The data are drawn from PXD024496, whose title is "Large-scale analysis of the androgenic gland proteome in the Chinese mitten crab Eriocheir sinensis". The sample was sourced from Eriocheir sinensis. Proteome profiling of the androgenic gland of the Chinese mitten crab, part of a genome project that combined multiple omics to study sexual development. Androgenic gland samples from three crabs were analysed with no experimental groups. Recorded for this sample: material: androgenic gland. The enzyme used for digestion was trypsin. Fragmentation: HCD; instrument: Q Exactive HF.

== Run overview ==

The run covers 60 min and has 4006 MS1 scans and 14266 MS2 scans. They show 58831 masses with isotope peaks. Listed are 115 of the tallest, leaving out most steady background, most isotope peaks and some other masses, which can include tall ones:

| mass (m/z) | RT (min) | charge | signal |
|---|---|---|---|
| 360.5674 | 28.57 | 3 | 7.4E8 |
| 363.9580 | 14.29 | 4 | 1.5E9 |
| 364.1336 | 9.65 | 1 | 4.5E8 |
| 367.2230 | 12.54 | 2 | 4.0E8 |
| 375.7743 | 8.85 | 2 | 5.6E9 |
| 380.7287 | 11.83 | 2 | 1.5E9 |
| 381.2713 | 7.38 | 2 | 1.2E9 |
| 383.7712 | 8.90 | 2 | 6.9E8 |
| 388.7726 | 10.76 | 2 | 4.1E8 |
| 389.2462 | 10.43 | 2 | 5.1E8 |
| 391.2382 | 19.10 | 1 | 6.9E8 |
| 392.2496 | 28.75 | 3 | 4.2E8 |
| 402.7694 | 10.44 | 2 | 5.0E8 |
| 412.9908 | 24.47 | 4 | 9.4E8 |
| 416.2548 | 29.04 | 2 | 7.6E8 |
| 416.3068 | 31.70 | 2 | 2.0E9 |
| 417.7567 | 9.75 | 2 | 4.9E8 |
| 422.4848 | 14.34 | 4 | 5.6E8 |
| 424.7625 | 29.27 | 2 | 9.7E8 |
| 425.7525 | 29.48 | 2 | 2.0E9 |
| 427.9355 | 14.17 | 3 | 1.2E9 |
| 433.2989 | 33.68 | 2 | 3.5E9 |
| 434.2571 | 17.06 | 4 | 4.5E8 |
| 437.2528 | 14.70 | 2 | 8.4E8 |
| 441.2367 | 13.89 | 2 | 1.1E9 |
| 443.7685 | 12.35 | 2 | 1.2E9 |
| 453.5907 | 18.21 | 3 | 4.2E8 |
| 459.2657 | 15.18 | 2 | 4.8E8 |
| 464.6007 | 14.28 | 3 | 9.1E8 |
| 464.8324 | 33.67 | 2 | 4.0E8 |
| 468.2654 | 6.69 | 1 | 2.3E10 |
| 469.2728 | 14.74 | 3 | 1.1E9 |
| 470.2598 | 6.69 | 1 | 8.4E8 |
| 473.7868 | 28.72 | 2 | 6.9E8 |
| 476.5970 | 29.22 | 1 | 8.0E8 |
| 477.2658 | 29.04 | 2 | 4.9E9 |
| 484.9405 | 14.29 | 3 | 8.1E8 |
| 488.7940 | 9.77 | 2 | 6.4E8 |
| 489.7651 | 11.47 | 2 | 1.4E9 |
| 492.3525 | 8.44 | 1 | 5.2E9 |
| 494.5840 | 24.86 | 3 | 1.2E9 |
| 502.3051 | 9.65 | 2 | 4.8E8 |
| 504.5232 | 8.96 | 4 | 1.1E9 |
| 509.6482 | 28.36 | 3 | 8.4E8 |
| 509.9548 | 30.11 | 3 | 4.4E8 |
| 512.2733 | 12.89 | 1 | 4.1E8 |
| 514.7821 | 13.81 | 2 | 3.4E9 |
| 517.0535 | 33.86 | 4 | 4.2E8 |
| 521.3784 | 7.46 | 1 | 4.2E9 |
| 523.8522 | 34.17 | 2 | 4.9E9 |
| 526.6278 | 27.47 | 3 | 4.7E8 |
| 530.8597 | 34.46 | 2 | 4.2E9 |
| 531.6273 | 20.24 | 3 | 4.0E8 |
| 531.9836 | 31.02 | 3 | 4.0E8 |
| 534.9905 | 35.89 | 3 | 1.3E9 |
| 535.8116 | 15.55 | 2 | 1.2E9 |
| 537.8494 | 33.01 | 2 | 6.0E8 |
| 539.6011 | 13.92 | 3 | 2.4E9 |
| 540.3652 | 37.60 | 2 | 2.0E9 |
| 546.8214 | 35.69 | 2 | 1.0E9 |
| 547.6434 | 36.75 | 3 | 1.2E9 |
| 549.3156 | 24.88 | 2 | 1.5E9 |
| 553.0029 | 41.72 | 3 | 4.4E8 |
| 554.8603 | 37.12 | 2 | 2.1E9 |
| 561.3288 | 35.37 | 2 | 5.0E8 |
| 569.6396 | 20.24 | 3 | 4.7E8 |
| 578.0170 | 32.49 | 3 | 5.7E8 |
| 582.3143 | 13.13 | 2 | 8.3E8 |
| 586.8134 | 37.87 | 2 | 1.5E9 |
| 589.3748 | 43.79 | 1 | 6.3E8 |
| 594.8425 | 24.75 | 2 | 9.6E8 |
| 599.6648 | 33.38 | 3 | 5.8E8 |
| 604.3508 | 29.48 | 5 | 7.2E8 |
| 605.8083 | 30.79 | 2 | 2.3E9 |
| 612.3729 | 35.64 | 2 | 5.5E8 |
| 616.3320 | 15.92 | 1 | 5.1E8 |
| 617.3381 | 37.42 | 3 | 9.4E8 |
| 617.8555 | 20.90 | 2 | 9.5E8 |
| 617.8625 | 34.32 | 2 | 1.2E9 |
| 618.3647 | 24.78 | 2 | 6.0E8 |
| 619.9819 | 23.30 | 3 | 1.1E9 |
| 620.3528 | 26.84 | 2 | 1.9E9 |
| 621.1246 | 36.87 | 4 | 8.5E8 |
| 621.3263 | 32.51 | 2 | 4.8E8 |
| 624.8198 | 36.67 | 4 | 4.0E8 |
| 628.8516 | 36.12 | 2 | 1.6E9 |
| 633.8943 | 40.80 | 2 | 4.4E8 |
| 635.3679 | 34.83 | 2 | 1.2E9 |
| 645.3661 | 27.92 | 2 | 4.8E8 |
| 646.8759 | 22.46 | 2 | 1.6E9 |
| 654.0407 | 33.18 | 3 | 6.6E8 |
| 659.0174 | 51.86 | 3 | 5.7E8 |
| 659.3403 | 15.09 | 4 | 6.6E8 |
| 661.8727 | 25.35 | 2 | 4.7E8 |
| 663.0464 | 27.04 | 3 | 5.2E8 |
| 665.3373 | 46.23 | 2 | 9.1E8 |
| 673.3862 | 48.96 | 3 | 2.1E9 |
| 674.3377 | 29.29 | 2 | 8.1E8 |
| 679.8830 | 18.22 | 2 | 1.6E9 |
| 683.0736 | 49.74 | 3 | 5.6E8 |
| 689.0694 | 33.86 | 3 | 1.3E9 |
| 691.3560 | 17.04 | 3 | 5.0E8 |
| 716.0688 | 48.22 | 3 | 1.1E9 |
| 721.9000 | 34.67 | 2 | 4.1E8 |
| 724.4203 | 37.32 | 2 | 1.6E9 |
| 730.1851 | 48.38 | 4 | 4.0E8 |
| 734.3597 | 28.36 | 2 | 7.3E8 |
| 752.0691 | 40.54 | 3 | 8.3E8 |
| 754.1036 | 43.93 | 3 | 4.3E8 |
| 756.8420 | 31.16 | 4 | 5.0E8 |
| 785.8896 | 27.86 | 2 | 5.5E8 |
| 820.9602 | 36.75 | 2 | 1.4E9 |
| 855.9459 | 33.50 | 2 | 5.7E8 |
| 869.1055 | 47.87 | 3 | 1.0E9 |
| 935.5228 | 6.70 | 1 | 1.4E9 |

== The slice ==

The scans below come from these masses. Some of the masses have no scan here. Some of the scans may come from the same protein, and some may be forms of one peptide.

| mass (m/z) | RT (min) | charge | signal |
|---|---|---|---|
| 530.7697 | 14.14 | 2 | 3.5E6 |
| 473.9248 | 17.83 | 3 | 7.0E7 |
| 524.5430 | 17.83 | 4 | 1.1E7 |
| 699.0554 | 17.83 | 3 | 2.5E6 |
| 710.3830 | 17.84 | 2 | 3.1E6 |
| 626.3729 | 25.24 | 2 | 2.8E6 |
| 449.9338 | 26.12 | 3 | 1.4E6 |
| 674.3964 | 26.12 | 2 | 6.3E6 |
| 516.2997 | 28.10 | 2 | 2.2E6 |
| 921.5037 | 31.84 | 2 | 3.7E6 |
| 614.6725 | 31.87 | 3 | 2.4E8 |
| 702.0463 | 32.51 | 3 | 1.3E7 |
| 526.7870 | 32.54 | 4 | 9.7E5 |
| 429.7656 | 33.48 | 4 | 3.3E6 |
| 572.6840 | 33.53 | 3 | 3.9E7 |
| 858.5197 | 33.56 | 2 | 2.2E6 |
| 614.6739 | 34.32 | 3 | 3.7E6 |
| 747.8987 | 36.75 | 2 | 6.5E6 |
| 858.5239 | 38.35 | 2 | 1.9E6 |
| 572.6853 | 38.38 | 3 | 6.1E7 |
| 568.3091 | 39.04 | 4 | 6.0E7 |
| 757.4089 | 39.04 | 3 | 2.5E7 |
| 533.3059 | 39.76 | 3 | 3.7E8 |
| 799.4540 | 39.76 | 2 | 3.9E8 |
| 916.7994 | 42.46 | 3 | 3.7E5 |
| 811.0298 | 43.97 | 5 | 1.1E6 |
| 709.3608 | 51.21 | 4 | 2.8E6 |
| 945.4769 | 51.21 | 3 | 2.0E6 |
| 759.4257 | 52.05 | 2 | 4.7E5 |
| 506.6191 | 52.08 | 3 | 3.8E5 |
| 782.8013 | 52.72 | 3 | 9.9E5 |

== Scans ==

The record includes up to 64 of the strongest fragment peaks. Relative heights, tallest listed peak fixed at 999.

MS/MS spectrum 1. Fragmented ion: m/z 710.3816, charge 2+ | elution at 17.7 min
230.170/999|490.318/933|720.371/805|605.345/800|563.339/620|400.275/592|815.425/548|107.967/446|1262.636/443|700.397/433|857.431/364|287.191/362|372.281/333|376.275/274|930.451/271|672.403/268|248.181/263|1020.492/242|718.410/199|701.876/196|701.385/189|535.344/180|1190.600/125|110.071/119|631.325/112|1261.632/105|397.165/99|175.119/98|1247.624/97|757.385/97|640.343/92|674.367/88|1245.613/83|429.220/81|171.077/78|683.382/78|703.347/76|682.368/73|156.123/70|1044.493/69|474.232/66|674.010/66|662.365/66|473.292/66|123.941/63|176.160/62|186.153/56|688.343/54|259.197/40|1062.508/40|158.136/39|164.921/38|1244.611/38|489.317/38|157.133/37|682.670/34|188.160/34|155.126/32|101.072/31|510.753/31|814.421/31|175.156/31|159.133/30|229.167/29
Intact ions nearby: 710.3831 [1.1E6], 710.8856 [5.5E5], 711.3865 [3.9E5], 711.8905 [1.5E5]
First choice: (+229.16)-GIYHN(+0.98)DNK(+229.16) (confidence 99%)
Annotation:
110.071,H immonium
230.170,intact tag
259.197,a1
287.191,b1
372.281,a2
376.275,y1
400.275,b2
429.220,y5 2+
473.292,y2-NH3
490.318,y2
510.753,y6 2+
535.344,a3
563.339,b3
605.345,y3
672.403,a4
700.397,b4
701.385,precursor-H2O 2+
701.876,precursor-NH3 2+
703.347,y4-NH3
720.371,y4
815.425,b5
857.431,y5
930.451,b6
1020.492,y6
1044.493,b7

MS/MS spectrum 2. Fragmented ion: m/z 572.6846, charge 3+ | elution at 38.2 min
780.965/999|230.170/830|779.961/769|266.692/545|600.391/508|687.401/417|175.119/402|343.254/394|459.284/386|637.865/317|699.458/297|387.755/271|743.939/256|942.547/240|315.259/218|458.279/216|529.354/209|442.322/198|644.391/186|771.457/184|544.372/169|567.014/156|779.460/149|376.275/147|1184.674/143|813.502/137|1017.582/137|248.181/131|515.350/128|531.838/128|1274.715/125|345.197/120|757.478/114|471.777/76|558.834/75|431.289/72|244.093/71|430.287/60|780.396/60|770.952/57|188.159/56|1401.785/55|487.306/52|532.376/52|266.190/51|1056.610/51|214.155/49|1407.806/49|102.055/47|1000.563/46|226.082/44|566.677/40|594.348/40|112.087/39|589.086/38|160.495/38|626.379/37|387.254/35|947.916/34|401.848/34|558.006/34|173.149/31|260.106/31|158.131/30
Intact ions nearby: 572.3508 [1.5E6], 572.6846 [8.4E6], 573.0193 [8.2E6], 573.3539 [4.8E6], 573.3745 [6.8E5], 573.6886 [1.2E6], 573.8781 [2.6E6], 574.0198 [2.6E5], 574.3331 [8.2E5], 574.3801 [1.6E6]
First choice: (+229.16)-LVSAVNEIEK(+229.16)R (confidence 99%)
Annotation:
102.055,E immonium
112.087,R-NH3 immonium
175.119,y1
226.082,int NE-H2O
230.170,intact tag
244.093,int NE
266.692,y2 2+
315.259,a1
343.254,b1
387.755,y4 2+
442.322,b2
487.306,int EK(+229.16)
515.350,y2-NH3
529.354,b3
532.376,y2
558.834,y7 2+
566.677,precursor-H2O 3+
567.014,precursor-NH3 3+
594.348,y8 2+
600.391,b4
637.865,y9 2+
644.391,y3-NH3
687.401,y10 2+
699.458,b5
757.478,y4-NH3
813.502,b6
942.547,b7
1000.563,y6-NH3
1017.582,y6
1184.674,b9
1274.715,y9

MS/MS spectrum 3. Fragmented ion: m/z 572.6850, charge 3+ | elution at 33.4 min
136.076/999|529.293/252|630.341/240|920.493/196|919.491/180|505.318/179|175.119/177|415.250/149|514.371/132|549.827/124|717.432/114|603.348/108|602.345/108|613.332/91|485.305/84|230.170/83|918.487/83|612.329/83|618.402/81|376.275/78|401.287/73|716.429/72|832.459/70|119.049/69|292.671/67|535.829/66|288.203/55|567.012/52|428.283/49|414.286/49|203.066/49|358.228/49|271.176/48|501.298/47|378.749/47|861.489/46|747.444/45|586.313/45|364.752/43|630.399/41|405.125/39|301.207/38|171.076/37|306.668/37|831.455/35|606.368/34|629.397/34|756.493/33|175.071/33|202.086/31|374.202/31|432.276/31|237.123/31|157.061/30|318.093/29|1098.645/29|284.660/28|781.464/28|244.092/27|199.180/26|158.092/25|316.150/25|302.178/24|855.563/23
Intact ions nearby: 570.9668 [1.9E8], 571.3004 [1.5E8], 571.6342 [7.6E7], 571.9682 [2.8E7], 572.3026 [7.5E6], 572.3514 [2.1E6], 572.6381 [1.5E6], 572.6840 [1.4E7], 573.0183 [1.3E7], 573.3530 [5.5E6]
First choice: (+229.16)-RLVSAVNEIEK(+229.16) (confidence 99%)
Annotation:
230.170,intact tag
376.275,y1
378.749,b5 2+
428.283,b6 2+
485.305,b7 2+
505.318,y2
549.827,b8 2+
567.012,precursor-NH3 3+
606.368,b9 2+
618.402,y3
747.444,y4
756.493,b5
855.563,b6
861.489,y5
1098.645,b8

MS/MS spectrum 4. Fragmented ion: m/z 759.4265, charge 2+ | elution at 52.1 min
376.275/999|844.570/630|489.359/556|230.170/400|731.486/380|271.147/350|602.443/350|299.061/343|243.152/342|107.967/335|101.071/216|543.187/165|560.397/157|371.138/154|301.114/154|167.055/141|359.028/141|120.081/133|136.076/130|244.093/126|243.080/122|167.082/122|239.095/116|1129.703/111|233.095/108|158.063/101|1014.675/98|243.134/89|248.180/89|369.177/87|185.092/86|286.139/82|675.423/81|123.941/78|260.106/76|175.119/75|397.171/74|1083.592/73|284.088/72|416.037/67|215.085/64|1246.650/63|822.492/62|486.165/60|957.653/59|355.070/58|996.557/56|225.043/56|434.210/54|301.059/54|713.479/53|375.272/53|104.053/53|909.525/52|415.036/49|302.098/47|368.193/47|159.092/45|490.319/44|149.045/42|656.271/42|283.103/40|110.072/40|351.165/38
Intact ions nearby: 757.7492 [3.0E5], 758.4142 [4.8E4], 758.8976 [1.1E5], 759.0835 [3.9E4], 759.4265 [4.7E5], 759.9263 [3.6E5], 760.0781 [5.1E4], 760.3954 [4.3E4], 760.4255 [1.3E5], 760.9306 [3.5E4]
First choice: EMQDGILELIK(+229.16) (confidence 99%)
Annotation:
101.071,Q immonium
104.053,M immonium
230.170,intact tag
233.095,a2
243.080,b2-H2O
243.134,int LE
244.093,int QD
260.106,int MQ
286.139,int DGI
301.114,int QDG
371.138,b3-H2O
376.275,y1
486.165,b4-H2O
489.359,y2
543.187,b5-H2O
602.443,y3
656.271,b6-H2O
713.479,y4-H2O
731.486,y4
844.570,y5
957.653,y6
1014.675,y7
1129.703,y8

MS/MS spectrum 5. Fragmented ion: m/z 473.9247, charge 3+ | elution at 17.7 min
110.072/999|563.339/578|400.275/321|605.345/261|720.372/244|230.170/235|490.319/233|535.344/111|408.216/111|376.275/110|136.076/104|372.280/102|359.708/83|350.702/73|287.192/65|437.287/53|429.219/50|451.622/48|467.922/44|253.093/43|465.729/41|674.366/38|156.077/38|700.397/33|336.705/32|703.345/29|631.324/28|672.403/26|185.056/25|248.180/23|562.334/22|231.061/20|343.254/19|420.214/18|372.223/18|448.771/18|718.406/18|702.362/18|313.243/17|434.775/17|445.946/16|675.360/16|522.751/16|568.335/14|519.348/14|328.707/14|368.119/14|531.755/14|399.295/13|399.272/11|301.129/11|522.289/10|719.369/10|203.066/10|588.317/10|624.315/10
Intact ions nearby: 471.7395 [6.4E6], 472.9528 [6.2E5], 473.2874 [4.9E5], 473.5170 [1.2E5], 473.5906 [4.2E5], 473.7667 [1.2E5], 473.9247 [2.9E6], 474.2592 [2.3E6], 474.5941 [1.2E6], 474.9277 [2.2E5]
Same neutral mass as scan 1, in a different charge state and at about the same time. Shared peaks include that scan's b2, b3, b4, y1, y2, y3, y4 and y5 2+.
First choice: (+229.16)-GIYHN(+0.98)DNK(+229.16) (confidence 99%)
Annotation:
110.072,H immonium
136.076,Y immonium
203.066,int N(+0.98)D-CO
230.170,intact tag
231.061,int N(+0.98)D
253.093,int HN(+0.98)
287.192,b1
301.129,int YH
350.702,b4 2+
368.119,int HN(+0.98)D
372.280,a2
376.275,y1
400.275,b2
408.216,b5 2+
420.214,y5-H2O 2+
429.219,y5 2+
465.729,b6 2+
467.922,precursor-H2O 3+
490.319,y2
522.751,b7 2+
535.344,a3
563.339,b3
588.317,y3-NH3
605.345,y3
672.403,a4
700.397,b4
702.362,y4-H2O
703.345,y4-NH3
720.372,y4

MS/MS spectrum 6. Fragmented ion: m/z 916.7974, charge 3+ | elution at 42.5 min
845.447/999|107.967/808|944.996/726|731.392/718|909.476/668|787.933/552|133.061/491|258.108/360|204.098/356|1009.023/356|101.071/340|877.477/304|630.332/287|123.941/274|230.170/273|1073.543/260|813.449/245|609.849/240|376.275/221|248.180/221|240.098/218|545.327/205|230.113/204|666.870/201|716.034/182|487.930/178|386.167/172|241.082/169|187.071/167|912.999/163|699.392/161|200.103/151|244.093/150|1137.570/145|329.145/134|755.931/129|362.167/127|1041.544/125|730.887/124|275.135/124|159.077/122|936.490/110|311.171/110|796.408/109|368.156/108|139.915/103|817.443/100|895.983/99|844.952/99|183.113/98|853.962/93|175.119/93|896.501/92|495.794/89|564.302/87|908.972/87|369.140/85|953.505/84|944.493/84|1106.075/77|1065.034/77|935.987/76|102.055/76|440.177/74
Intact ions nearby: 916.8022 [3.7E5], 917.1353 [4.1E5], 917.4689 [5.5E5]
First choice: (+229.16)-K(+229.16)M(+15.99)QQVENELDQAQEQLSAAN (confidence 99%)
Annotation:
101.071,Q immonium
102.055,E immonium
133.061,y1
159.077,int SA
187.071,y2-NH3
200.103,int QA
204.098,y2
230.113,int SAA
230.170,intact tag
244.093,int EN
258.108,y3-NH3
275.135,y3
329.145,int AQE
362.167,y4
368.156,int QEQ-H2O
386.167,int QEQ
495.794,b4 2+
545.327,b5 2+
609.849,b6 2+
666.870,b7 2+
731.392,b8 2+
787.933,b9 2+
845.447,b10 2+
909.476,b11 2+
935.987,b12-H2O 2+
936.490,b12-NH3 2+
944.996,b12 2+
1009.023,b13 2+
1065.034,b14-NH3 2+
1073.543,b14 2+
1137.570,b15 2+

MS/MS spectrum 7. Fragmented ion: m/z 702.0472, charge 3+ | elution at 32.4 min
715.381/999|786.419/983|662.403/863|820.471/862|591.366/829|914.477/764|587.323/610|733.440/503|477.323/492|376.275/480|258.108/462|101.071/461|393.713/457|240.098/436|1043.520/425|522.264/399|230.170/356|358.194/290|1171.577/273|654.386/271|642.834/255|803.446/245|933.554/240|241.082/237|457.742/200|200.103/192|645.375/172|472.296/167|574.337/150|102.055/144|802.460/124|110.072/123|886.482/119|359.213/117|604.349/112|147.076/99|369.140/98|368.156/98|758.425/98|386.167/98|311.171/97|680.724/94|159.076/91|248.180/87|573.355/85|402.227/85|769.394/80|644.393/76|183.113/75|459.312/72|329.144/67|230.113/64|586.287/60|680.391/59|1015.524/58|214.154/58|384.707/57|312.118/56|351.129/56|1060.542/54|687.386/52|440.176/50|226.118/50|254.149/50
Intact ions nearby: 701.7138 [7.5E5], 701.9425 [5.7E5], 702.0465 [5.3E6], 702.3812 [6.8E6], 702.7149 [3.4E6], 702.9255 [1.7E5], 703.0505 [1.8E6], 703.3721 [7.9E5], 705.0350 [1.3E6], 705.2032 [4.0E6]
First choice: (+229.16)-ELDQAQEQLSAANTK(+229.16) (confidence 99%)
Annotation:
101.071,Q immonium
102.055,E immonium
159.076,int SA
200.103,int QA
230.113,int SAA
230.170,intact tag
240.098,int QE-H2O
258.108,int QE
329.144,int AQE
359.213,b1
368.156,int QEQ-H2O
376.275,y1
386.167,int QEQ
402.227,y6-NH3 2+
459.312,y2-H2O
472.296,b2
477.323,y2
573.355,y3-H2O
574.337,y3-NH3
587.323,b3
591.366,y3
644.393,y4-H2O
645.375,y4-NH3
662.403,y4
687.386,a4
715.381,b4
733.440,y5
758.425,a5
769.394,b5-NH3
786.419,b5
802.460,y6-H2O
803.446,y6-NH3
820.471,y6
886.482,a6
914.477,b6
933.554,y7
1015.524,a7
1043.520,b7
1171.577,b8

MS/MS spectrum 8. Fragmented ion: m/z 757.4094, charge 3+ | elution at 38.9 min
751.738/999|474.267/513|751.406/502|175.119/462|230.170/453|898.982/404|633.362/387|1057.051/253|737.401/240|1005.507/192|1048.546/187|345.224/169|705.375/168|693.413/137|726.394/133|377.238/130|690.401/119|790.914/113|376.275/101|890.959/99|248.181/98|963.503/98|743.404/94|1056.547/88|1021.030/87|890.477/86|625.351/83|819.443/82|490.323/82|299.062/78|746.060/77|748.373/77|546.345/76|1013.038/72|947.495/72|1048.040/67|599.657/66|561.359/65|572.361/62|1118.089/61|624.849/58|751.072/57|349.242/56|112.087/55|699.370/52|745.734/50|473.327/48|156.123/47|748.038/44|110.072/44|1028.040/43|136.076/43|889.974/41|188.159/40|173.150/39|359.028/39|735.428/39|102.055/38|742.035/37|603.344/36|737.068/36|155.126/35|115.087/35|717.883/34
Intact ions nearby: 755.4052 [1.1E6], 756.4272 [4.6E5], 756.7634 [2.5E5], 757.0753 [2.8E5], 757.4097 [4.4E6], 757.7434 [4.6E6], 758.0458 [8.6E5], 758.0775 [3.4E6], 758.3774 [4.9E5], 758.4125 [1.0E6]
First choice: (+229.16)-FLAEEADRK(+229.16)YDEVAR (confidence 99%)
Annotation:
102.055,E immonium
112.087,R-NH3 immonium
136.076,Y immonium
175.119,y1
230.170,intact tag
345.224,y3
349.242,a1
377.238,b1
474.267,y4
490.323,b2
561.359,b3
624.849,y8-NH3 2+
625.351,y8-NH3 2+ M+1
633.362,y8 2+
690.401,b4
717.883,y10-NH3 2+
726.394,y10 2+
751.406,precursor-H2O 3+
751.738,precursor-NH3 3+
790.914,y11 2+
819.443,b5
889.974,b11-H2O 2+
890.477,b6
890.959,y13 2+
898.982,b11 2+
947.495,y14 2+
963.503,b12 2+
1005.507,b7
1013.038,b13 2+
1048.546,b14 2+

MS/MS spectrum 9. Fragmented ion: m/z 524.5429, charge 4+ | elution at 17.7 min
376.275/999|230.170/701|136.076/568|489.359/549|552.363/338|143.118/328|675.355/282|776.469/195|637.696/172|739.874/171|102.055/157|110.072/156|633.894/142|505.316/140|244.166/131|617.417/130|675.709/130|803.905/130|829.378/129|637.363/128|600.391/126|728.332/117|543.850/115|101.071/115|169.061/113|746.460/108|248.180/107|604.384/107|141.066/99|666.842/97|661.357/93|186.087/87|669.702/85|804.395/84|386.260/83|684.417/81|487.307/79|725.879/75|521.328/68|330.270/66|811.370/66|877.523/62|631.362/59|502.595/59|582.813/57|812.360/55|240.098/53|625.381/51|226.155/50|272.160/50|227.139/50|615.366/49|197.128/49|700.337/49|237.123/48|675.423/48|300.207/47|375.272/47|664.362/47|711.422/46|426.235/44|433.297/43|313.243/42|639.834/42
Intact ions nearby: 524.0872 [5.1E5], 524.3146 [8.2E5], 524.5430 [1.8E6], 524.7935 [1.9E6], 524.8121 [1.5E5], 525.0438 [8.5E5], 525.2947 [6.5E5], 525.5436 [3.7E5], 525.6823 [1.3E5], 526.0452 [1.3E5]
First choice: ANQREETYK(+229.16)EQIK(+229.16) (confidence 99%)
Annotation:
101.071,Q immonium
102.055,E immonium
136.076,Y immonium
169.061,b2-NH3
186.087,b2
230.170,intact tag
376.275,y1
487.307,int K(+229.16)E
489.359,y2
521.328,int YK(+229.16)
543.850,y5-NH3 2+
552.363,y5 2+
600.391,y3-NH3
615.366,int K(+229.16)EQ
617.417,y3
625.381,y6-NH3 2+
633.894,y6 2+
637.363,y11 3+
637.696,y11 3+ M+1
666.842,b9-NH3 2+
675.355,b9 2+
684.417,y7 2+
700.337,a6
728.332,b6
739.874,b10 2+
746.460,y4
803.905,b11 2+
811.370,b7-H2O
812.360,b7-NH3
829.378,b7

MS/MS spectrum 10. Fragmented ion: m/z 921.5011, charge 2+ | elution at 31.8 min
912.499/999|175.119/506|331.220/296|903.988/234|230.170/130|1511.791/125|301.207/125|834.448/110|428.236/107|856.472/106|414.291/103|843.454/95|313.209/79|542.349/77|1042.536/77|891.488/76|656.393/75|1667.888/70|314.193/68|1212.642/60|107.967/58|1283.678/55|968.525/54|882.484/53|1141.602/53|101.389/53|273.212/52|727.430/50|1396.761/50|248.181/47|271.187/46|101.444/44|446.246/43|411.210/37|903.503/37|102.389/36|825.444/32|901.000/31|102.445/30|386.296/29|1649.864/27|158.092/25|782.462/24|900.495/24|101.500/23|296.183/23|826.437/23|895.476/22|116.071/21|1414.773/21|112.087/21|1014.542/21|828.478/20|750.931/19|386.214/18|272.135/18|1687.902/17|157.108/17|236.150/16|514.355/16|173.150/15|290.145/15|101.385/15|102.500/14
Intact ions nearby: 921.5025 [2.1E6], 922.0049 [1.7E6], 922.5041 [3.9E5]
First choice: (+229.16)-ALQNAEGEVAALN(+0.98)RR (confidence 99%)
Annotation:
112.087,R-NH3 immonium
157.108,y1-H2O
158.092,y1-NH3
175.119,y1
230.170,intact tag
272.135,int N(+0.98)R
273.212,a1
301.207,b1
313.209,y2-H2O
314.193,y2-NH3
331.220,y2
386.296,a2
414.291,b2
428.236,y3-H2O
446.246,y3
514.355,a3
542.349,b3
656.393,b4
727.430,b5
825.444,b14-H2O 2+
828.478,a6
834.448,b14 2+
856.472,b6
895.476,b7-H2O
912.499,precursor-H2O 2+
968.525,y9-H2O
1014.542,a8
1042.536,b8
1141.602,b9
1212.642,b10
1283.678,b11
1396.761,b12
1511.791,b13
1667.888,b14

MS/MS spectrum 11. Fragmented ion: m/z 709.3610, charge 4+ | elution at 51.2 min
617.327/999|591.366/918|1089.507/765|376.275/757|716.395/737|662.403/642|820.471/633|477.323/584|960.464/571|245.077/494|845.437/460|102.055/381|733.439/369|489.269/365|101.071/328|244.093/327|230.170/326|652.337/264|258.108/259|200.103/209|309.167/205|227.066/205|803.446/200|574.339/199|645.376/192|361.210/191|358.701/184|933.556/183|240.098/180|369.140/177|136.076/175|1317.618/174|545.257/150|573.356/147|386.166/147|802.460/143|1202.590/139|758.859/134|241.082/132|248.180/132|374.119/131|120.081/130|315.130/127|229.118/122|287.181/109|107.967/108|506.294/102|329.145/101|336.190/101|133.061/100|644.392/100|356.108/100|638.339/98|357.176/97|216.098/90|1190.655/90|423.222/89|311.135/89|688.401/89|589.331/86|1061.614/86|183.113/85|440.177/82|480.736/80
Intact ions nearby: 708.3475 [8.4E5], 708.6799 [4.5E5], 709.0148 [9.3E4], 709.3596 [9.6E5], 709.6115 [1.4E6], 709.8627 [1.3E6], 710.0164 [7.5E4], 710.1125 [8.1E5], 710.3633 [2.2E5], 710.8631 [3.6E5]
Relative to scan 7, this peptide measures about 730.30 Da heavier. Recurring here: that scan's y1, y2, y3, y4, y5, y6 and y7. Moved by the same mass: scan 7's b1 to 1089.507 (b7 here), b2 to 1202.590 (b8 here), b3 to 1317.618 (b9 here).
First choice: (+229.16)-MQQVEN(+0.98)ELDQAQEQLSAANTK(+229.16) (confidence 99%)
Annotation:
101.071,Q immonium
102.055,E immonium
200.103,int QA
216.098,int NT
227.066,int EN(+0.98)-H2O
229.118,int VE
230.170,intact tag
240.098,int QE-H2O
244.093,int DQ
245.077,int EN(+0.98)
258.108,int QE
287.181,y3-H2O 2+
311.135,int AQE-H2O
315.130,int DQA
329.145,int AQE
356.108,int EN(+0.98)E-H2O
357.176,int QVE
361.210,b1
374.119,int EN(+0.98)E
376.275,y1
386.166,int QEQ
477.323,y2
489.269,b2
573.356,y3-H2O
574.339,y3-NH3
589.331,a3
591.366,y3
617.327,b3
644.392,y4-H2O
645.376,y4-NH3
662.403,y4
688.401,a4
716.395,b4
733.439,y5
802.460,y6-H2O
803.446,y6-NH3
820.471,y6
845.437,b5
933.556,y7
960.464,b6
1061.614,y8
1089.507,b7
1190.655,y9
1202.590,b8
1317.618,b9

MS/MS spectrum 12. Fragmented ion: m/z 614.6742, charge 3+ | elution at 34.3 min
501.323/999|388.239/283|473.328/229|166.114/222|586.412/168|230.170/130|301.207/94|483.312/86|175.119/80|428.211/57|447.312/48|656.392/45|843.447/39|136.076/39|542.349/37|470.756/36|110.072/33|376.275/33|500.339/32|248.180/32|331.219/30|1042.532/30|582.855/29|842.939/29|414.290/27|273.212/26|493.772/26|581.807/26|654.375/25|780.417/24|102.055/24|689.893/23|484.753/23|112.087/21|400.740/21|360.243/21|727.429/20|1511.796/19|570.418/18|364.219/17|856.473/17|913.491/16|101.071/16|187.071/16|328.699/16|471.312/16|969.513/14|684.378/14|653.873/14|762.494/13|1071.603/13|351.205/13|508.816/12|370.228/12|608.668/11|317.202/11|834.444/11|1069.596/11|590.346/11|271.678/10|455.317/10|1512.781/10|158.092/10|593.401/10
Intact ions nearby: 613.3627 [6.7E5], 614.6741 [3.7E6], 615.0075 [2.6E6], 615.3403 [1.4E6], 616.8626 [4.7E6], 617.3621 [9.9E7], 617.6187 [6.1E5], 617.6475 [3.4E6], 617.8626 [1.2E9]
Same neutral mass as scan 10, at another charge, but 3 min later. Recurring here: scan 10's b4, b5, b6, b8, b13, b14 2+, y1 and y2.
First choice: (+229.16)-ALQNAEGEVAALN(+0.98)RR (confidence 98%)
Annotation:
101.071,Q immonium
102.055,E immonium
112.087,R-NH3 immonium
158.092,y1-NH3
166.114,y2 2+
175.119,y1
230.170,intact tag
273.212,a1
301.207,b1
331.219,y2
351.205,y6 2+
400.740,y7 2+
414.290,b2
493.772,y9 2+
542.349,b3
608.668,precursor-H2O 3+
656.392,b4
684.378,y6-NH3
727.429,b5
834.444,b14 2+
856.473,b6
913.491,b7
969.513,y9-NH3
1042.532,b8
1511.796,b13

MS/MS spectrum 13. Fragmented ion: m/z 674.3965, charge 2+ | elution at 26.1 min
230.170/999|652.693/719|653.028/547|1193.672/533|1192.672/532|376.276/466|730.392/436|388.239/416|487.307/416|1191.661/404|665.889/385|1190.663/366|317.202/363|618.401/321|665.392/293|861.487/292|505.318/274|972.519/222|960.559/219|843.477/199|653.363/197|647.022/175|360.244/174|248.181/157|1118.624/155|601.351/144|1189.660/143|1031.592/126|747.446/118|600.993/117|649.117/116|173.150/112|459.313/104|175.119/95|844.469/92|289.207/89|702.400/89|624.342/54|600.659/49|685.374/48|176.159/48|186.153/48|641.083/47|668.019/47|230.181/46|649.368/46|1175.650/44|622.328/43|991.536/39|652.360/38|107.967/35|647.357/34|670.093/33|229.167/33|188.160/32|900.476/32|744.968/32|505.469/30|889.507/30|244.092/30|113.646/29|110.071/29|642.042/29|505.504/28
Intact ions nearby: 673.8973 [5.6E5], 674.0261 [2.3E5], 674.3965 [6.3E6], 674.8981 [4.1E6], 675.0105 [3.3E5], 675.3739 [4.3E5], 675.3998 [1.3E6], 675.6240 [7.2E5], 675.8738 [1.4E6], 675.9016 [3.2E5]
Relative to scan 3, this peptide measures about 368.25 Da lighter. Shared peaks include scan 3's y1, y2, y3, y4 and y5. Shifted by that mass: scan 3's b5 to 388.239 (b2 here), b6 to 487.307 (b3 here), b8 to 730.392 (b5 here).
First choice: (+229.16)-SAVNEIEK(+229.16) (confidence 99%)
Annotation:
230.170,intact tag
244.092,int NE
289.207,a1
317.202,b1
360.244,a2
376.276,y1
388.239,b2
459.313,a3
487.307,b3
505.318,y2
601.351,b4
618.401,y3
665.392,precursor-H2O 2+
665.889,precursor-NH3 2+
702.400,a5
730.392,b5
747.446,y4
843.477,b6
844.469,y5-NH3
861.487,y5
960.559,y6
972.519,b7
1031.592,y7

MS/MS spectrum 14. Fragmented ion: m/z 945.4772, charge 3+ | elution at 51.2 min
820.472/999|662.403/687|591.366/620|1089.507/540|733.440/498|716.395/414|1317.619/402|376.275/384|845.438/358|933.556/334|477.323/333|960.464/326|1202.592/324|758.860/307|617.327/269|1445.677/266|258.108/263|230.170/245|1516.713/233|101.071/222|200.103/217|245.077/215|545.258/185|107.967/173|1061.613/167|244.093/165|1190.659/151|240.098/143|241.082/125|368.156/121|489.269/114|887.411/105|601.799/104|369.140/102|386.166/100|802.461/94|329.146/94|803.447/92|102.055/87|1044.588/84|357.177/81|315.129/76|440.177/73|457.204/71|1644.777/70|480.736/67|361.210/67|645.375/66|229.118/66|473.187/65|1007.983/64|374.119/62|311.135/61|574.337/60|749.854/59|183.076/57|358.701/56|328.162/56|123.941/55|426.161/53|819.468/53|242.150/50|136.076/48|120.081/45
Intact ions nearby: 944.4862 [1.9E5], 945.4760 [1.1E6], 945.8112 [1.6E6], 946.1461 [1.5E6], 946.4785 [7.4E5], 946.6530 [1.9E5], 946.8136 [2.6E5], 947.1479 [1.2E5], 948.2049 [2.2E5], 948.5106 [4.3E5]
The same neutral mass as scan 11, at another charge and at about the same time. Recurring here: scan 11's y2, y3, y4, y5, y6, y7, y8 and y9.
First choice: (+229.16)-MQQVEN(+0.98)ELDQAQEQLSAANTK(+229.16) (confidence 99%)
Annotation:
101.071,Q immonium
102.055,E immonium
200.103,int QA
229.118,int VE
230.170,intact tag
240.098,int QE-H2O
242.150,int QL
244.093,int DQ
245.077,int EN(+0.98)
258.108,int QE
311.135,int AQE-H2O
315.129,int DQA
328.162,int QAQ
329.146,int AQE
357.177,int QVE
361.210,b1
368.156,int QEQ-H2O
374.119,int EN(+0.98)E
376.275,y1
386.166,int QEQ
457.204,int QAQE
473.187,int VEN(+0.98)E
477.323,y2
489.269,b2
574.337,y3-NH3
591.366,y3
617.327,b3
645.375,y4-NH3
662.403,y4
716.395,b4
733.440,y5
802.461,y6-H2O
803.447,y6-NH3
820.472,y6
845.438,b5
933.556,y7
960.464,b6
1044.588,y8-NH3
1061.613,y8
1089.507,b7
1190.659,y9
1202.592,b8
1317.619,b9
1445.677,b10
1516.713,b11
1644.777,b12

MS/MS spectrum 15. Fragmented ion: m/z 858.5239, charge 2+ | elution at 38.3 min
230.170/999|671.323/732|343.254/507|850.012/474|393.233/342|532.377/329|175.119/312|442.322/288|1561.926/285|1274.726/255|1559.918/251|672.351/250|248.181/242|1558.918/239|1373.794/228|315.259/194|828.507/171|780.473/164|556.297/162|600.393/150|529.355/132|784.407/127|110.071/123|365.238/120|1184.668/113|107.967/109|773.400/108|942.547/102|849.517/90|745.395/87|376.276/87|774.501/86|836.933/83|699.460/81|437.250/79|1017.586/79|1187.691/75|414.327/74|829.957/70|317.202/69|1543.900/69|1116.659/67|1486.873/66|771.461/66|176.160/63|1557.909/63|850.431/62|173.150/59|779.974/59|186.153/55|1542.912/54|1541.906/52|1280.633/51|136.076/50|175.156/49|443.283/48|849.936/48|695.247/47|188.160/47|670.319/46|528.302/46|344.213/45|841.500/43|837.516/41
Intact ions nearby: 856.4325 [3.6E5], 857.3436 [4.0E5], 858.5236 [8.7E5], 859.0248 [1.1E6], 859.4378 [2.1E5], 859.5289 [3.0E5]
The same neutral mass as scan 2, at another charge and at about the same time. Shared peaks include that scan's b4, b5, b7, b9, y1, y2, y6 and y9.
First choice: (+229.16)-LVSAVNEIEK(+229.16)R (confidence 99%)
Annotation:
175.119,y1
230.170,intact tag
315.259,a1
343.254,b1
414.327,a2
442.322,b2
529.355,b3
532.377,y2
600.393,b4
699.460,b5
771.461,b10 2+
774.501,y4
849.517,precursor-H2O 2+
850.012,precursor-NH3 2+
942.547,b7
1017.586,y6
1116.659,y7
1184.668,b9
1187.691,y8
1274.726,y9
1373.794,y10

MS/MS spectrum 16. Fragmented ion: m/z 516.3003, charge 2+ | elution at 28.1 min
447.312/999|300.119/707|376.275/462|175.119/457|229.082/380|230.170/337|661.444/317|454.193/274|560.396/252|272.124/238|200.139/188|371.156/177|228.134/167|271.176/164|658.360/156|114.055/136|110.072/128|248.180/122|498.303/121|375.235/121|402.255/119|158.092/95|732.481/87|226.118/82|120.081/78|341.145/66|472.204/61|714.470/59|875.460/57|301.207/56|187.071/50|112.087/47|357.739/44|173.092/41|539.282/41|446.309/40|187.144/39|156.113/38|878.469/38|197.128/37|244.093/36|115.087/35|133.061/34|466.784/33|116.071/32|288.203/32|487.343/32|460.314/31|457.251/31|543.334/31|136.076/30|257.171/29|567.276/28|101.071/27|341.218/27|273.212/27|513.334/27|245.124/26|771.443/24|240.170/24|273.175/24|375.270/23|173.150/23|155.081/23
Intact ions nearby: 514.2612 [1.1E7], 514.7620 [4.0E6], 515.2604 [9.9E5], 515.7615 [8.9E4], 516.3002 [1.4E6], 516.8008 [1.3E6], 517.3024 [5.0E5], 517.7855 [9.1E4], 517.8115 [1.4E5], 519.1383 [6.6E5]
First choice: (+42.01)-ADAATIAK(+229.16) (confidence 99%)
Annotation:
114.055,b1
155.081,int AT-H2O
173.092,int AT
187.071,int DA
229.082,b2
230.170,intact tag
272.124,a3
300.119,b3
357.739,y5-H2O 2+
371.156,b4
376.275,y1
447.312,y2
454.193,b5-H2O
472.204,b5
560.396,y3
567.276,b6-H2O
661.444,y4
714.470,y5-H2O
732.481,y5

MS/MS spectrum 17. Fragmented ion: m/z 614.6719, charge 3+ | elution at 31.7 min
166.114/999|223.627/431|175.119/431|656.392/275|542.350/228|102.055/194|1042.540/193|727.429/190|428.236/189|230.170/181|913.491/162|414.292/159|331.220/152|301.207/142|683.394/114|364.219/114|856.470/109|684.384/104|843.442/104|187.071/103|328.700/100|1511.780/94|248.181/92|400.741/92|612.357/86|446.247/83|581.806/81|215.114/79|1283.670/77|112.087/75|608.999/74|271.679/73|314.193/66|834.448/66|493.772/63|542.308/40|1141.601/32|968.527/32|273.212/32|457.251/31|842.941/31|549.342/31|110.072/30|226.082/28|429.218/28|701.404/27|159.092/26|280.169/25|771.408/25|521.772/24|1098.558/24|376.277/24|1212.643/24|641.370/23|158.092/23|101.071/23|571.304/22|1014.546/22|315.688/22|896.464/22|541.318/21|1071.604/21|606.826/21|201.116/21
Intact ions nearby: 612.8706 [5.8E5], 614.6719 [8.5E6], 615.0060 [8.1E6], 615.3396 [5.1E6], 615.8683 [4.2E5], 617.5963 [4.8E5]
The same neutral mass as scan 10, at another charge and at about the same time. The peaks in common include scan 10's b9, b10, b11, b13, b14 2+, y1, y2 and y3.
First choice: (+229.16)-ALQNAEGEVAALN(+0.98)RR (confidence 99%)
Annotation:
101.071,Q immonium
102.055,E immonium
112.087,R-NH3 immonium
158.092,y1-NH3
166.114,y2 2+
175.119,y1
187.071,int EG
215.114,y3-NH3 2+
223.627,y3 2+
230.170,intact tag
273.212,a1
280.169,y4 2+
301.207,b1
314.193,y2-NH3
315.688,y5 2+
331.220,y2
400.741,y7 2+
414.292,b2
428.236,y3-H2O
429.218,y3-NH3
446.247,y3
493.772,y9 2+
541.318,y4-H2O
542.308,y4-NH3
542.350,b3
608.999,precursor-NH3 3+
656.392,b4
684.384,y6-NH3
701.404,y6
727.429,b5
771.408,y14 2+
834.448,b14 2+
856.470,b6
896.464,b7-NH3
913.491,b7
968.527,y9-H2O
1014.546,a8
1042.540,b8
1098.558,y10-NH3
1141.601,b9
1212.643,b10
1283.670,b11
1511.780,b13

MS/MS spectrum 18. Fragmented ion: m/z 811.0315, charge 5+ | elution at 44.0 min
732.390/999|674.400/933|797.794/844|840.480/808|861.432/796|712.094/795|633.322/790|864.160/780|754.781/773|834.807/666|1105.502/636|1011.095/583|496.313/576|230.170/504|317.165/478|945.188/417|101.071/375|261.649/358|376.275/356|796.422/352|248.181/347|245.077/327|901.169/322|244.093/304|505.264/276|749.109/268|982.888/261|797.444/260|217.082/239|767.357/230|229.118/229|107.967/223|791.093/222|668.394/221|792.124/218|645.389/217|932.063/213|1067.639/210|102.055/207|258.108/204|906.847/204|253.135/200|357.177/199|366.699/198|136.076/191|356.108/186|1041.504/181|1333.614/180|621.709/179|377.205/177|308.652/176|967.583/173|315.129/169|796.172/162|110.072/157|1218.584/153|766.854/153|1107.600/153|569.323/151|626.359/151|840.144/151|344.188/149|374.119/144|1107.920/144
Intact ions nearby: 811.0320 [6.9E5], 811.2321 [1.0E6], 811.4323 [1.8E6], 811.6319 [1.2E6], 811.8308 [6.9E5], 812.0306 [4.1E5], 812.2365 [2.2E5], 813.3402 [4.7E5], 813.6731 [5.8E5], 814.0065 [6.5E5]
First choice: (+229.16)-M(+15.99)QQVEN(+0.98)ELDQAQEQLSAANTK(+229.16)LDEK(+229.16)EK(+229.16) (confidence 95%)
Annotation:
101.071,Q immonium
102.055,E immonium
217.082,int EN(+0.98)-CO
229.118,int VE
230.170,intact tag
244.093,int DQ
245.077,int EN(+0.98)
258.108,int QE
315.129,int DQA
356.108,int EN(+0.98)E-H2O
357.177,int QVE
374.119,int EN(+0.98)E
376.275,y1
377.205,b1
496.313,y4 2+
505.264,b2
569.323,b3-CH4SO
621.709,y10 3+
633.322,b3
645.389,y11 3+
668.394,b4-CH4SO
674.400,y12 3+
712.094,y13 3+
732.390,b4
754.781,y14 3+
797.794,y15 3+
840.480,y16 3+
861.432,b5
864.160,y17 3+
906.847,y18 3+
932.063,y10 2+
945.188,y19 3+
967.583,y11 2+
982.888,y20 3+
1011.095,y12 2+
1041.504,b7-CH4SO
1067.639,y13 2+
1105.502,b7
1218.584,b8
1333.614,b9

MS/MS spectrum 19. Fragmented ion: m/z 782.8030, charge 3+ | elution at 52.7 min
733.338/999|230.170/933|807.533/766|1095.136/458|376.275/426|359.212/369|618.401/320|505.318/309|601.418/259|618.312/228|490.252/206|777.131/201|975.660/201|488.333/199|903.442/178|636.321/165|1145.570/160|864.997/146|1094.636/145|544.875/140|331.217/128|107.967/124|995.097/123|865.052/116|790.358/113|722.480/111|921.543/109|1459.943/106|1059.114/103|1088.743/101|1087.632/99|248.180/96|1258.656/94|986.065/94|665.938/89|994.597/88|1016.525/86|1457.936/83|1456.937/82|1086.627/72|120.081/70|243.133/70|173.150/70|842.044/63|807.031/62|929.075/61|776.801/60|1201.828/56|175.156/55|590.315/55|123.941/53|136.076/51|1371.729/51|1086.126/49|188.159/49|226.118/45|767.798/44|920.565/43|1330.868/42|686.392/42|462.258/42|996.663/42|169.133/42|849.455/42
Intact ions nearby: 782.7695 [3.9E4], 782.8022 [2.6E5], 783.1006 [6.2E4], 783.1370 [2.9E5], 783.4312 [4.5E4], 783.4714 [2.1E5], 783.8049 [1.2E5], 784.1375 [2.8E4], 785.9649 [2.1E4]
First choice: (+229.16)-EMQDGILELIK(+229.16)IEK(+229.16) (confidence 99%)
Annotation:
230.170,intact tag
243.133,int LE
331.217,a1
359.212,b1
376.275,y1
462.258,a2
488.333,y4 2+
490.252,b2
505.318,y2
544.875,y5 2+
590.315,a3
601.418,y6 2+
618.312,b3
618.401,y3
665.938,y7 2+
722.480,y8 2+
733.338,b4
776.801,precursor-H2O 3+
777.131,precursor-NH3 3+
790.358,b5
807.533,y10 2+
864.997,b11 2+
865.052,y11 2+
903.442,b6
920.565,y12-NH3 2+
921.543,b12 2+
929.075,y12 2+
975.660,y4
986.065,b13 2+
994.597,y13 2+
995.097,y13 2+ M+1
1016.525,b7
1088.743,y5
1145.570,b8
1201.828,y6
1258.656,b9
1330.868,y7
1371.729,b10

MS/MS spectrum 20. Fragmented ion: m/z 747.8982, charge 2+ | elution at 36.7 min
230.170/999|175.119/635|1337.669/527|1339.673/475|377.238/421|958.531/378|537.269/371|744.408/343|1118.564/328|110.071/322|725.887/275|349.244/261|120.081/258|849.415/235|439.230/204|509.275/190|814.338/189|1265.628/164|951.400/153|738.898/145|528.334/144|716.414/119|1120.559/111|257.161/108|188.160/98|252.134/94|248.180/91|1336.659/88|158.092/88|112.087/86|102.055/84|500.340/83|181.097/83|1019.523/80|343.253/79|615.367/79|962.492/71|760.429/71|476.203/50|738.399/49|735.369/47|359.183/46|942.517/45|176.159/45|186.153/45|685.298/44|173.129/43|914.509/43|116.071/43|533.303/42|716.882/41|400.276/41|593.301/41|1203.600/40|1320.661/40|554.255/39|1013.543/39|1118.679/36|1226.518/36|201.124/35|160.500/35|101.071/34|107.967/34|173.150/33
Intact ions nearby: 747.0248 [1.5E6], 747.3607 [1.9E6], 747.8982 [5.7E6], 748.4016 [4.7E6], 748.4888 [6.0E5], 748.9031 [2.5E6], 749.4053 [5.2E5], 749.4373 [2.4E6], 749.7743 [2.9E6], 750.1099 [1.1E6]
First choice: (+229.16)-FC(+57.02)PTNLGTTVR (confidence 99%)
Annotation:
112.087,R-NH3 immonium
120.081,F immonium
158.092,y1-NH3
173.129,int TV-CO
175.119,y1
201.124,int TV
230.170,intact tag
257.161,y2-NH3
349.244,a1
377.238,b1
509.275,a2
533.303,y5
537.269,b2
735.369,b4
738.898,precursor-H2O 2+
760.429,y7
849.415,b5
958.531,y9
962.492,b6
1019.523,b7
1118.564,y10
1120.559,b8
1203.600,b9-H2O

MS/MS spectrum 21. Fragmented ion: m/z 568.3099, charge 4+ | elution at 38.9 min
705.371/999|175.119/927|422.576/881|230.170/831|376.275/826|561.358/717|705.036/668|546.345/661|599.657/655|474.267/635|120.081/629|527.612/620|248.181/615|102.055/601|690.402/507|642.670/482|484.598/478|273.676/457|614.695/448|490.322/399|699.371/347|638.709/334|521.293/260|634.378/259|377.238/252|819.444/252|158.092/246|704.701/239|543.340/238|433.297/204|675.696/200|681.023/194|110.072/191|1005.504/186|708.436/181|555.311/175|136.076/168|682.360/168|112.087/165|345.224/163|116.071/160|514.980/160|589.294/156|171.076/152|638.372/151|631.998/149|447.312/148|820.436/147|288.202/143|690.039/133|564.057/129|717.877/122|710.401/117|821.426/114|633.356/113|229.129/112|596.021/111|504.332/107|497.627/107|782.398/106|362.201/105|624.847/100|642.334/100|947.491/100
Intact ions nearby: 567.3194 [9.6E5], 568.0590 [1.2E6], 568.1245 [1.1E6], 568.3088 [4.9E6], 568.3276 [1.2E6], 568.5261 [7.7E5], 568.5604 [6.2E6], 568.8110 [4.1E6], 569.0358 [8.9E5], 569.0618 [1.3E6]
Same neutral mass as scan 8, in a different charge state and at about the same time. The peaks in common include that scan's b4, b5, b7, y1, y3, y4, y8 2+ and y14 2+.
First choice: (+229.16)-FLAEEADRK(+229.16)YDEVAR (confidence 99%)
Annotation:
102.055,E immonium
112.087,R-NH3 immonium
120.081,F immonium
136.076,Y immonium
158.092,y1-NH3
175.119,y1
229.129,y2-NH3
230.170,intact tag
345.224,y3
377.238,b1
422.576,y8 3+
474.267,y4
484.598,y10 3+
490.322,b2
527.612,y11 3+
555.311,y7 2+
561.358,b3
564.057,precursor-NH3 4+
589.294,y5
599.657,b11 3+
624.847,y8-NH3 2+
631.998,y14 3+
633.356,y8 2+
642.670,b12 3+
675.696,b13 3+
682.360,y9-NH3 2+
690.402,b4
699.371,b14 3+
717.877,y10-NH3 2+
782.398,y11-NH3 2+
819.444,b5
947.491,y14 2+
1005.504,b7

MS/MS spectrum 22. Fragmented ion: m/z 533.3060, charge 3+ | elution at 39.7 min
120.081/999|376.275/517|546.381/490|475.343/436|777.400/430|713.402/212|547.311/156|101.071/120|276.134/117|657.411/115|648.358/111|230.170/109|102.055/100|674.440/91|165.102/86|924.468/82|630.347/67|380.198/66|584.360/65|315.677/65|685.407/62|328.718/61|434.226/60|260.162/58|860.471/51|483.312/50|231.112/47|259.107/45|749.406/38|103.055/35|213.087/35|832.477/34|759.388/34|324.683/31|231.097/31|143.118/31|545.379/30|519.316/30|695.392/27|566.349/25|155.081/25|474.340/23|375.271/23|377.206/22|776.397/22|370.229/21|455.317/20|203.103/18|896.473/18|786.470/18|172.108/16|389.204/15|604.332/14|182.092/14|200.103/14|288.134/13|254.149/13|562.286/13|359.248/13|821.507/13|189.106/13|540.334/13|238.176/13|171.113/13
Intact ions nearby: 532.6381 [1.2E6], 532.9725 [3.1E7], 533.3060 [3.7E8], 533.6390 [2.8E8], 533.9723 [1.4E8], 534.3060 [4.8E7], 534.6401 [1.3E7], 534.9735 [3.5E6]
First choice: (+229.16)-M(+15.99)GLTEFQAVK(+229.16) (confidence 99%)
Annotation:
101.071,Q immonium
102.055,E immonium
120.081,F immonium
143.118,int GL-CO
171.113,int GL
172.108,int QA-CO
200.103,int QA
203.103,int TE-CO
213.087,int TE-H2O
230.170,intact tag
231.097,int TE
238.176,y2 2+
276.134,int FQ
359.248,y1-NH3
370.229,b2-CH4SO
376.275,y1
377.206,b1
434.226,b2
475.343,y2
483.312,b3-CH4SO
519.316,a3
546.381,y3
547.311,b3
584.360,b4-CH4SO
630.347,b4-H2O
648.358,b4
657.411,y4-NH3
674.440,y4
713.402,b5-CH4SO
749.406,a5
759.388,b5-H2O
777.400,b5
821.507,y5
860.471,b6-CH4SO
896.473,a6
924.468,b6

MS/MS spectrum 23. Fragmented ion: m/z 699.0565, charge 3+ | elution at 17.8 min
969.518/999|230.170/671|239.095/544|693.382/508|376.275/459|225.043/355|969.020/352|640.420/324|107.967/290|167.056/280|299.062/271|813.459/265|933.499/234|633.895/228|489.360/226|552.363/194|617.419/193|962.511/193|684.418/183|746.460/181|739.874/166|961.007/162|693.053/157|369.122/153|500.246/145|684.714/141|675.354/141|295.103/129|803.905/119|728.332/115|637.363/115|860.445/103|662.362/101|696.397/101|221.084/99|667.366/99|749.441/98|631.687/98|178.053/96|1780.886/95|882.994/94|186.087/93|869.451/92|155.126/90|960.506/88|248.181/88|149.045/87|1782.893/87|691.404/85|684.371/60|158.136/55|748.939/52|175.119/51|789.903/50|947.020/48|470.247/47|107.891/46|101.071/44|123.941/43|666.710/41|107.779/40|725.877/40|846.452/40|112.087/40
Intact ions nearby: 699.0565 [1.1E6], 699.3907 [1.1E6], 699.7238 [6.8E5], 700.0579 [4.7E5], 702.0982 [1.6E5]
Same neutral mass as scan 9, in a different charge state and at about the same time. Shared peaks include that scan's y1, y2, y3, y4, y5 2+, y6 2+, y7 2+ and y11 3+.
First choice: ANQREETYK(+229.16)EQIK(+229.16) (confidence 99%)
Annotation:
101.071,Q immonium
112.087,R-NH3 immonium
186.087,b2
230.170,intact tag
376.275,y1
470.247,b4
489.360,y2
552.363,y5 2+
617.419,y3
633.895,y6 2+
637.363,y11 3+
675.354,b9 2+
684.418,y7 2+
693.053,precursor-H2O 3+
693.382,precursor-NH3 3+
728.332,b6
739.874,b10 2+
746.460,y4
748.939,y8 2+
803.905,b11 2+
813.459,y9 2+
860.445,b12 2+
882.994,y10-NH3 2+
947.020,y11-NH3 2+

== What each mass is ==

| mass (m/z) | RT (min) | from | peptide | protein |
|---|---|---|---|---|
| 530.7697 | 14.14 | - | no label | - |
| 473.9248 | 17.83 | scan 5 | (+229.16)-GIYHN(+0.98)DNK(+229.16) | Arginine kinase (Q9NH48) |
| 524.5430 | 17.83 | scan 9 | ANQREETYK(+229.16)EQIK(+229.16) | Tropomyosin (A4URH3) |
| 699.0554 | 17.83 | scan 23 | ANQREETYK(+229.16)EQIK(+229.16) | Tropomyosin (A4URH3) |
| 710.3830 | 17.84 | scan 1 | (+229.16)-GIYHN(+0.98)DNK(+229.16) | Arginine kinase (Q9NH48) |
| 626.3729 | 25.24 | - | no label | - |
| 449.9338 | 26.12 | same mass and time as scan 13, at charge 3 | (+229.16)-SAVNEIEK(+229.16) | Arginine kinase (Q9NH48) |
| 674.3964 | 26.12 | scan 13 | (+229.16)-SAVNEIEK(+229.16) | Arginine kinase (Q9NH48) |
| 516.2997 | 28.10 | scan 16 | (+42.01)-ADAATIAK(+229.16) | Arginine kinase (Q9NH48) |
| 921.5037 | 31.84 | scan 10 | (+229.16)-ALQNAEGEVAALN(+0.98)RR | Tropomyosin (A4URH3) |
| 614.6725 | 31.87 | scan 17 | (+229.16)-ALQNAEGEVAALN(+0.98)RR | Tropomyosin (A4URH3) |
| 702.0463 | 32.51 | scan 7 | (+229.16)-ELDQAQEQLSAANTK(+229.16) | Tropomyosin (A4URH3) |
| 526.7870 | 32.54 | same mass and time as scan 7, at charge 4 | (+229.16)-ELDQAQEQLSAANTK(+229.16) | Tropomyosin (A4URH3) |
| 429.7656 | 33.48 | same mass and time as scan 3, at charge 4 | (+229.16)-RLVSAVNEIEK(+229.16) | Arginine kinase (Q9NH48) |
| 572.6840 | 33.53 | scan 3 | (+229.16)-RLVSAVNEIEK(+229.16) | Arginine kinase (Q9NH48) |
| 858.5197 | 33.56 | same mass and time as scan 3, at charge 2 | (+229.16)-RLVSAVNEIEK(+229.16) | Arginine kinase (Q9NH48) |
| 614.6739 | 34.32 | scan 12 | (+229.16)-ALQNAEGEVAALN(+0.98)RR | Tropomyosin (A4URH3) |
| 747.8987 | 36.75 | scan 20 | (+229.16)-FC(+57.02)PTNLGTTVR | Arginine kinase (Q9NH48) |
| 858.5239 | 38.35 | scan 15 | (+229.16)-LVSAVNEIEK(+229.16)R | Arginine kinase (Q9NH48) |
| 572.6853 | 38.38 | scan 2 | (+229.16)-LVSAVNEIEK(+229.16)R | Arginine kinase (Q9NH48) |
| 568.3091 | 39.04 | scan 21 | (+229.16)-FLAEEADRK(+229.16)YDEVAR | Tropomyosin (A4URH3) |
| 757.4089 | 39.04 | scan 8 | (+229.16)-FLAEEADRK(+229.16)YDEVAR | Tropomyosin (A4URH3) |
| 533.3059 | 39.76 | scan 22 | (+229.16)-M(+15.99)GLTEFQAVK(+229.16) | Arginine kinase (Q9NH48) |
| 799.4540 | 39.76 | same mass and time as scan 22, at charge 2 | (+229.16)-M(+15.99)GLTEFQAVK(+229.16) | Arginine kinase (Q9NH48) |
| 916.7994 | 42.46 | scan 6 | (+229.16)-K(+229.16)M(+15.99)QQVENELDQAQEQLSAAN | Tropomyosin (A4URH3) |
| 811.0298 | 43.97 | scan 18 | (+229.16)-M(+15.99)QQVEN(+0.98)ELDQAQEQLSAANTK(+229.16)LDEK(+229.16)EK(+229.16) | Tropomyosin (A4URH3) |
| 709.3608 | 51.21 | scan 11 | (+229.16)-MQQVEN(+0.98)ELDQAQEQLSAANTK(+229.16) | Tropomyosin (A4URH3) |
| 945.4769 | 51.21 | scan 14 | (+229.16)-MQQVEN(+0.98)ELDQAQEQLSAANTK(+229.16) | Tropomyosin (A4URH3) |
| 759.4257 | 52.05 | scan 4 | EMQDGILELIK(+229.16) | Arginine kinase (Q9NH48) |
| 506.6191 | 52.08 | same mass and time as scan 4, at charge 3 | EMQDGILELIK(+229.16) | Arginine kinase (Q9NH48) |
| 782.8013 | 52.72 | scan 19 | (+229.16)-EMQDGILELIK(+229.16)IEK(+229.16) | Arginine kinase (Q9NH48) |

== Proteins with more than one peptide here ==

- Scans 1, 2, 3, 4, 5, 13, 15, 16, 19, 20 and 22: 9 peptides of Arginine kinase (Q9NH48, Eriocheir sinensis). These scans cover residues 2-9, 209-216, 245-256, 270-280 and 331-354 of its 357 residues.
- Scans 6, 7, 8, 9, 10, 11, 12, 14, 17, 18, 21 and 23: 7 peptides of Tropomyosin (A4URH3, Eriocheir sinensis). These scans cover residues 49-91, 153-167 and 214-226 of its 284 residues.